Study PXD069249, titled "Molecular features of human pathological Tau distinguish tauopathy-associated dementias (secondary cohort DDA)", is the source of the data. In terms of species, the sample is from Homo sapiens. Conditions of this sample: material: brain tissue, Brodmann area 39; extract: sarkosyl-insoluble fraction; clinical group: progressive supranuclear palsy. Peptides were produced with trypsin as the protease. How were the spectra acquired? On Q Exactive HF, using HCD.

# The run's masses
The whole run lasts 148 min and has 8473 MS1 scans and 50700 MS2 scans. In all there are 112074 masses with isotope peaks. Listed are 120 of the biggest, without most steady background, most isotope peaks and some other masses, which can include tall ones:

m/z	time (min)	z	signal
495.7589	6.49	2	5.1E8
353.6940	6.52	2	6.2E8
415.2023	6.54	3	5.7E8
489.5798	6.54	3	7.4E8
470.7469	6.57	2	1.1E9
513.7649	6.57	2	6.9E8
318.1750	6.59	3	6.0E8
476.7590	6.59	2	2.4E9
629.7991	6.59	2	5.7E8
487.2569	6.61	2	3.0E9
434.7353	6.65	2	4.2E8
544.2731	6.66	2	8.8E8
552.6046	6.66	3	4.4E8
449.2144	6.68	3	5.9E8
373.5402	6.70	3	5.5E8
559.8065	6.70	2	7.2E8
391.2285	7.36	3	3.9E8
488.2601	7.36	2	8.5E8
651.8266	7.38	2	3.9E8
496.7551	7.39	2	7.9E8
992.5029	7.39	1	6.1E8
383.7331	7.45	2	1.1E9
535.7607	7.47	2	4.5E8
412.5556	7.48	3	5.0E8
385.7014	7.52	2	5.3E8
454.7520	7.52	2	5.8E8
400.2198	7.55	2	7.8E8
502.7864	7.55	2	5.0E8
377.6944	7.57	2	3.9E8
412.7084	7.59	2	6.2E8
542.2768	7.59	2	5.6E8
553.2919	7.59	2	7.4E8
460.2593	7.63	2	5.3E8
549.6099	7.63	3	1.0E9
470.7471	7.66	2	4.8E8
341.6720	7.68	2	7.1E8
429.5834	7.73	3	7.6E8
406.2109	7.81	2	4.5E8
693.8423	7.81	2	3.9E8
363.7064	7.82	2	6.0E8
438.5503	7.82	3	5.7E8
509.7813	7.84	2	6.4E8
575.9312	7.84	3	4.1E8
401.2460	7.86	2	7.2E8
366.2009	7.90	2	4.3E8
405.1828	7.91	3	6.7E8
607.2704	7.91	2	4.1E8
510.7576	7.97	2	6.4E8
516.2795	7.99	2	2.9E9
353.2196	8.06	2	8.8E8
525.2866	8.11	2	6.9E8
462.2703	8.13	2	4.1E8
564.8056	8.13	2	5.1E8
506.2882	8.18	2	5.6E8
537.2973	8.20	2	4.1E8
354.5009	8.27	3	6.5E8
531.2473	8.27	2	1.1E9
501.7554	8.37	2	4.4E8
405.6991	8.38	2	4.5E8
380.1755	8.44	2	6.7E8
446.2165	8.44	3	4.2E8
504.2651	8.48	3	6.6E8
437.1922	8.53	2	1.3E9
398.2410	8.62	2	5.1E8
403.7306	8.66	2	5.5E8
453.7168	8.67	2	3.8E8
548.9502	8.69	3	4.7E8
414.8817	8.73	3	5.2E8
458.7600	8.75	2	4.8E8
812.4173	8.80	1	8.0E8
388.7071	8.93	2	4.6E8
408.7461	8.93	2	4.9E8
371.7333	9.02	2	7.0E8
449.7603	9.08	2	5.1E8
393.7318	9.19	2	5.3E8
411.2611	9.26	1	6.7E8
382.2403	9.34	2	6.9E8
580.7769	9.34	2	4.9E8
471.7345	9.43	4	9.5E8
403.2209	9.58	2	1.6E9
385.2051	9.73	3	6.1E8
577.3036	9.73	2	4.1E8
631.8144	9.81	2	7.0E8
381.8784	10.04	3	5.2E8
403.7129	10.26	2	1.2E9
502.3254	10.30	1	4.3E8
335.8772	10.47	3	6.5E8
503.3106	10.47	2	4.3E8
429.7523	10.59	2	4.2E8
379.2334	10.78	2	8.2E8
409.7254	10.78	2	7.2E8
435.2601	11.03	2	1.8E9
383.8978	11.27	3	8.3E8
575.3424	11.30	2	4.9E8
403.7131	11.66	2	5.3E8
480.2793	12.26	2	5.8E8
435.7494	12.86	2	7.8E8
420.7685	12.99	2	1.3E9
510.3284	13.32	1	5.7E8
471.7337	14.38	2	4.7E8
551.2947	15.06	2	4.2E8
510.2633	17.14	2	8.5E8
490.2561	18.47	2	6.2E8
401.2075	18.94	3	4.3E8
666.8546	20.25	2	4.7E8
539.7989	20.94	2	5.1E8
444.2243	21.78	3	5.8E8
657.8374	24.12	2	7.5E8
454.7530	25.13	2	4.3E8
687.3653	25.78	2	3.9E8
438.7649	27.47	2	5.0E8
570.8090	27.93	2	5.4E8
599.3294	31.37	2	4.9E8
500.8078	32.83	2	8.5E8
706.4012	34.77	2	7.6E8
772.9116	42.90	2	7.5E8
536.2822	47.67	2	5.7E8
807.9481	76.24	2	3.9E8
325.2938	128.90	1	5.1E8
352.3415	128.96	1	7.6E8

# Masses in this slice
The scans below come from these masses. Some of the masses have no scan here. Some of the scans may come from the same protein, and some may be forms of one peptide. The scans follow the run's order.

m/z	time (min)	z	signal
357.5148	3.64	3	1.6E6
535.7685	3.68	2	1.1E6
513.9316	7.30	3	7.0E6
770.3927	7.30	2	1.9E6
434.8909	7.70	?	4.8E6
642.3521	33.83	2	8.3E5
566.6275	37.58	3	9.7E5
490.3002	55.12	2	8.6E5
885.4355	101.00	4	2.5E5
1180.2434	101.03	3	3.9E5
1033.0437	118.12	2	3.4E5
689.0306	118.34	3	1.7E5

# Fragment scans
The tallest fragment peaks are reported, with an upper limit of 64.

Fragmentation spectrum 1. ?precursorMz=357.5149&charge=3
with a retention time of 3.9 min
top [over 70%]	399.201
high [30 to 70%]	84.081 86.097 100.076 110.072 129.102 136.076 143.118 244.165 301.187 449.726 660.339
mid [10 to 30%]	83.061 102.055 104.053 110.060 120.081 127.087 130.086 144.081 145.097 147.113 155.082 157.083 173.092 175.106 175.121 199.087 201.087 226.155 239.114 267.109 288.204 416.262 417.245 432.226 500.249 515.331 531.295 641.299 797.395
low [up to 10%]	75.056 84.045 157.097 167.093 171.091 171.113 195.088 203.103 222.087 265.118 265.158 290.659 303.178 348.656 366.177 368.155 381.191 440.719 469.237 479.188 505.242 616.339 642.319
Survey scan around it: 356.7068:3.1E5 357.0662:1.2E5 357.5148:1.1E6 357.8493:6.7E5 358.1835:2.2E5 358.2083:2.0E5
Candidates, best first:
1. ATTHEVMGPK	99%
Protein: Clathrin coat assembly protein AP180 (SNAP91, O60641)
What each peak is:
y1 147.113
y2 244.165
y3 301.187
y4 432.226
y5 531.295
y6 660.339
y7 797.395
y7(2+) 399.201
y8(2+) 449.726
y9(2+) 500.249
b2 173.092
y1-H2O 129.102
y1-NH3 130.086
y2-H2O 226.155
y8-H2O(2+) 440.719
b2-H2O 155.082
a2 145.097
int. TT-CO 175.106
int. TT 203.103
int. TH 239.114
int. HE 267.109
int. HEV 366.177
int. THE 368.155
imm(E-H2O) 84.045
imm(K-NH3) 84.081
imm(E) 102.055
imm(M) 104.053
imm(H) 110.072

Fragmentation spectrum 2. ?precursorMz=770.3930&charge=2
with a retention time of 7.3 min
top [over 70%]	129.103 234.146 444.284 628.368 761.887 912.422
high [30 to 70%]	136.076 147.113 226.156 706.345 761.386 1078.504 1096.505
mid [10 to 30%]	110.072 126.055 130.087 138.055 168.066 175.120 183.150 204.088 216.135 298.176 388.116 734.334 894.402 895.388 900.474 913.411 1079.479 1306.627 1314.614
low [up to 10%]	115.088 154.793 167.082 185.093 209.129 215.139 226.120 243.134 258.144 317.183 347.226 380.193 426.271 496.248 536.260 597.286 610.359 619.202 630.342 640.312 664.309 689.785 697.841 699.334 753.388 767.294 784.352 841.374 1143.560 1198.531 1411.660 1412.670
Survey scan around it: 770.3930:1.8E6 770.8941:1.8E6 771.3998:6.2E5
Candidates, best first:
1. KPGNNEGSGAPSPLSK	99%
Protein: Clathrin coat assembly protein AP180 (SNAP91, O60641)
What each peak is:
y1 147.113
y2 234.146
y3 347.226
y4 444.284
y6 628.368
y10 900.474
y12 1143.560
y14 1314.614
y15 1411.660
y15(2+) 706.345
b2 226.156
b6 640.312
b8 784.352
b9 841.374
b10 912.422
b12 1096.505
b13(2+) 597.286
b14 1306.627
y1-H2O 129.103
y1-NH3 130.087
y2-H2O 216.135
y4-H2O 426.271
y6-H2O 610.359
y15-NH3(2+) 697.841
b2-NH3 209.129
b4-NH3 380.193
b10-H2O 894.402
b10-NH3 895.388
b12-H2O 1078.504
b12-NH3 1079.479
prec-H2O(2+) 761.386
prec-NH3(2+) 761.887
int. PS-H2O 167.082
int. PS 185.093
int. GAP 226.120
int. SPL 298.176
y15 iso1 1412.670

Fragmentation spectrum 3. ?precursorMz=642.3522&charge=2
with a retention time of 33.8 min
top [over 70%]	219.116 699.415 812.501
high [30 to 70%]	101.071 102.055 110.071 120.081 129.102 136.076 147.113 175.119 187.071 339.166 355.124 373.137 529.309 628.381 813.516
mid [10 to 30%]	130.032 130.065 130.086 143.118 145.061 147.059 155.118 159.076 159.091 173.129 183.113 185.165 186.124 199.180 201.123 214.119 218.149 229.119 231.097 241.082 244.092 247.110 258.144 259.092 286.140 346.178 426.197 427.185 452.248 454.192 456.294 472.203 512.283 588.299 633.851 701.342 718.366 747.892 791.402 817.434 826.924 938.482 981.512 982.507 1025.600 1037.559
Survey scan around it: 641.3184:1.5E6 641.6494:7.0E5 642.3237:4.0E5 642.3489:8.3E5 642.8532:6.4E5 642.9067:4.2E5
Candidates, best first:
1. EENVIAVPLGSR	99%
Protein: ADAMTS-like protein 3 (ADAMTSL3, P82987)
What each peak is:
y1 175.119
y5 529.309
y6 628.381
y7 699.415
y8 812.501
y9(2+) 456.294
y10 1025.600
b2 259.092
b3 373.137
b4 472.203
y5-NH3 512.283
b2-H2O 241.082
b3-H2O 355.124
b4-H2O 454.192
a1 102.055
a2 231.097
int. LGS 258.144

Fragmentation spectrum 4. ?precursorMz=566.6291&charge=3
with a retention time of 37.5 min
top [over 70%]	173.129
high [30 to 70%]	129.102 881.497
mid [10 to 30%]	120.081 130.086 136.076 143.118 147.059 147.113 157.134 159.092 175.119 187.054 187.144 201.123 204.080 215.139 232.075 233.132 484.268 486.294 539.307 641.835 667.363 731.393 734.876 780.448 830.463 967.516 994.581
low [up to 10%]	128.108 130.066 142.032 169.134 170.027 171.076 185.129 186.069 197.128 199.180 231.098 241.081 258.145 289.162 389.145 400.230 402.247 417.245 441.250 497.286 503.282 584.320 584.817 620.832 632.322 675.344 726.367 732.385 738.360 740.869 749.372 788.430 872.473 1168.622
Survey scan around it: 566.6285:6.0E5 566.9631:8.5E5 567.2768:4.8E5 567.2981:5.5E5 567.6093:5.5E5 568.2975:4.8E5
Candidates, best first:
1. SIEEAC(+71.04)LTLQHLNR	99%
Protein: Microtubule-associated protein 1A (MAP1A, P78559)
What each peak is:
y1 175.119
y2 289.162
y3 402.247
y4 539.307
y5 667.363
y6 780.448
y7 881.497
y7(2+) 441.250
y8 994.581
y9 1168.622
y9(2+) 584.817
y12(2+) 749.372
b2 201.123
y12-NH3(2+) 740.869
a2 173.129

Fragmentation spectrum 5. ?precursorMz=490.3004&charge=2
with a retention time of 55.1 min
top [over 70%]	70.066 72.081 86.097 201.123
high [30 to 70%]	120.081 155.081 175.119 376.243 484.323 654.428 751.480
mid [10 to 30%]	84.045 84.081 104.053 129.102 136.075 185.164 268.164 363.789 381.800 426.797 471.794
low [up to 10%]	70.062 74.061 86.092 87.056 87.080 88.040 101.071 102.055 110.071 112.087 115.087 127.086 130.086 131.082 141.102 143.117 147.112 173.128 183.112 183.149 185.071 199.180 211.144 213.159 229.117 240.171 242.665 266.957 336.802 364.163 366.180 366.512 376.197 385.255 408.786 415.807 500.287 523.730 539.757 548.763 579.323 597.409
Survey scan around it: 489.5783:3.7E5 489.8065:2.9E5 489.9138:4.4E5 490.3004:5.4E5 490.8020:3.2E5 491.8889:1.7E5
Candidates, best first:
1. DLPGLPLVR	99%
Protein: ADAMTS-like protein 3 (ADAMTSL3, P82987)
What each peak is:
y1 175.119
y4 484.323
y4(2+) 242.665
y5 597.409
y6 654.428
y7 751.480
y7(2+) 376.243
b2 229.117
a1 88.040
a2 201.123
int. PG-CO 127.086
int. PG 155.081
int. LP-CO 183.149
int. LV-CO 185.164
int. LP 211.144
int. LV 213.159
int. LPG 268.164
imm(P) 70.066
imm(V) 72.081
imm(L/I) 86.097
imm(R-NH3) 112.087

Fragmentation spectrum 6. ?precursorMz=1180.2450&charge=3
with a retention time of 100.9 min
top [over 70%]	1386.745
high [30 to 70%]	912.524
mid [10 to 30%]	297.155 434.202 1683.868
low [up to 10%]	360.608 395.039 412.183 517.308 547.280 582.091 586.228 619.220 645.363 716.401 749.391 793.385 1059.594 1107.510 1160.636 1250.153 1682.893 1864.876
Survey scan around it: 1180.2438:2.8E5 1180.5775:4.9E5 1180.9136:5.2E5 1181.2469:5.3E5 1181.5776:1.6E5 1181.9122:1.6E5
Candidates, best first:
1. SFQALYTANQMVNVC(+71.04)DPAQPETFPVAQALASR	90%
Protein: Alpha-mannosidase 2C1 (MAN2C1, Q9NTJ4)
What each peak is:
y5 517.308
y6 645.363
y7 716.401
y9 912.524
y10 1059.594
y11 1160.636
y13 1386.745
y16 1682.893
b4 434.202
b5 547.280
y14-NH3(2+) 749.391
b7-H2O 793.385
b10-NH3 1107.510
int. PAQ 297.155
int. DPAQ 412.183

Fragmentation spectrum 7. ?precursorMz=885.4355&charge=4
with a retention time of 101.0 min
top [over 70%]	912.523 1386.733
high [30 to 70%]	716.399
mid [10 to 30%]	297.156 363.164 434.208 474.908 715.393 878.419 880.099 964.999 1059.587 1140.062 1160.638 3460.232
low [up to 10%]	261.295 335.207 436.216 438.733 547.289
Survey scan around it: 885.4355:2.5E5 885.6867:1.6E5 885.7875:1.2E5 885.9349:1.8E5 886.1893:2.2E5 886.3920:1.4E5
The same neutral mass as scan 6, in a different charge state and at about the same time. The peaks in common include that scan's b4, b5, y7, y9, y10, y11 and y13.
Candidates, best first:
1. SFQALYTANQMVNVC(+71.04)DPAQPETFPVAQALASR	90%
Protein: Alpha-mannosidase 2C1 (MAN2C1, Q9NTJ4)
What each peak is:
y7 716.399
y9 912.523
y10 1059.587
y11 1160.638
y13 1386.733
b3 363.164
b4 434.208
b5 547.289
int. PAQ 297.156

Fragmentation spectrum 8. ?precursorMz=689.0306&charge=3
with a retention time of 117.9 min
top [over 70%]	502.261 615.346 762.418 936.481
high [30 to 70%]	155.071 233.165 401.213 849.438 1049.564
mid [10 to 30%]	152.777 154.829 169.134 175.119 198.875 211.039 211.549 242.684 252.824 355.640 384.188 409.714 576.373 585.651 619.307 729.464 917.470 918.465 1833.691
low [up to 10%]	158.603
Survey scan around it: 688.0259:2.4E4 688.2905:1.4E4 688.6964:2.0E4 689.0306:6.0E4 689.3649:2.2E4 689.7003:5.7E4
Candidates, best first:
1. LFGASC(+71.04)PVAVLSSFLTPER	99%
Protein: Alpha-mannosidase 2C1 (MAN2C1, Q9NTJ4)
What each peak is:
y1 175.119
y3 401.213
y4 502.261
y5 615.346
y6 762.418
y7 849.438
y8 936.481
y9 1049.564
b9 917.470
y3-NH3 384.188
y8-H2O 918.465
a2 233.165

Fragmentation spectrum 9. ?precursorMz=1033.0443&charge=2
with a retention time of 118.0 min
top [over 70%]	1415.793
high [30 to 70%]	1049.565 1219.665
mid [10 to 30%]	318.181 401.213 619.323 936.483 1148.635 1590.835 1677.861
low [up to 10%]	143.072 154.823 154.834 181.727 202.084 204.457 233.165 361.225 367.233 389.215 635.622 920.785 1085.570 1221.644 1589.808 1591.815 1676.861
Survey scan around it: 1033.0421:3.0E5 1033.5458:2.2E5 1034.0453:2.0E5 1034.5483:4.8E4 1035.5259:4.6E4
The same neutral mass as scan 8, at another charge and at about the same time. The peaks in common include that scan's y3, y8 and y9.
Candidates, best first:
1. LFGASC(+71.04)PVAVLSSFLTPER	99%
Protein: Alpha-mannosidase 2C1 (MAN2C1, Q9NTJ4)
What each peak is:
y3 401.213
y8 936.483
y9 1049.565
y10 1148.635
y11 1219.665
y13 1415.793
y14 1589.808
y15 1676.861
b3 318.181
b4 389.215
a2 233.165
a4 361.225
int. PVAV 367.233
y15 iso1 1677.861

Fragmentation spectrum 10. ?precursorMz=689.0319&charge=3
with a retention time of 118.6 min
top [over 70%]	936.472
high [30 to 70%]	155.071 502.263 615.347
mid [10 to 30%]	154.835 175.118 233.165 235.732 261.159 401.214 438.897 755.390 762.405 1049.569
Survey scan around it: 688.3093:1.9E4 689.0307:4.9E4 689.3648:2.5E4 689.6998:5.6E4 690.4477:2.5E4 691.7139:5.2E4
Same neutral mass as scan 9, at another charge. Recurring here: scan 9's y3, y8 and y9.
Candidates, best first:
1. LFGASC(+71.04)PVAVLSSFLTPER	90%
Protein: Alpha-mannosidase 2C1 (MAN2C1, Q9NTJ4)
What each peak is:
y1 175.118
y3 401.214
y4 502.263
y5 615.347
y6 762.405
y8 936.472
y9 1049.569
b2 261.159
a2 233.165

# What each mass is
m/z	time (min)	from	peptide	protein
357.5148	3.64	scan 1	ATTHEVMGPK	SNAP91
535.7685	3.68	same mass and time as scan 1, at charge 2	ATTHEVMGPK	SNAP91
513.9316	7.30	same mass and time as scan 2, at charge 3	KPGNNEGSGAPSPLSK	SNAP91
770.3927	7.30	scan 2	KPGNNEGSGAPSPLSK	SNAP91
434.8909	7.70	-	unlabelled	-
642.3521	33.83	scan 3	EENVIAVPLGSR	ADAMTSL3
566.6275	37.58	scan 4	SIEEAC(+71.04)LTLQHLNR	MAP1A
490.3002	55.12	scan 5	DLPGLPLVR	ADAMTSL3
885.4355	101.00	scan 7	SFQALYTANQMVNVC(+71.04)DPAQPETFPVAQALASR	MAN2C1
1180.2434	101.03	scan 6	SFQALYTANQMVNVC(+71.04)DPAQPETFPVAQALASR	MAN2C1
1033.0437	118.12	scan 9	LFGASC(+71.04)PVAVLSSFLTPER	MAN2C1
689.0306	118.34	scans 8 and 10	LFGASC(+71.04)PVAVLSSFLTPER	MAN2C1

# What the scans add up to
- Scans 1 and 2: 2 peptides of Clathrin coat assembly protein AP180 (SNAP91, O60641). These scans cover residues 29-38 and 289-304 of its 907 residues.
- Scans 3 and 5: 2 peptides of ADAMTS-like protein 3 (ADAMTSL3, P82987). These scans cover residues 244-255 and 865-873 of its 1691 residues.
- Scans 6, 7, 8, 9 and 10: 2 peptides of Alpha-mannosidase 2C1 (MAN2C1, Q9NTJ4). These scans cover residues 35-53 and 209-240 of its 1040 residues.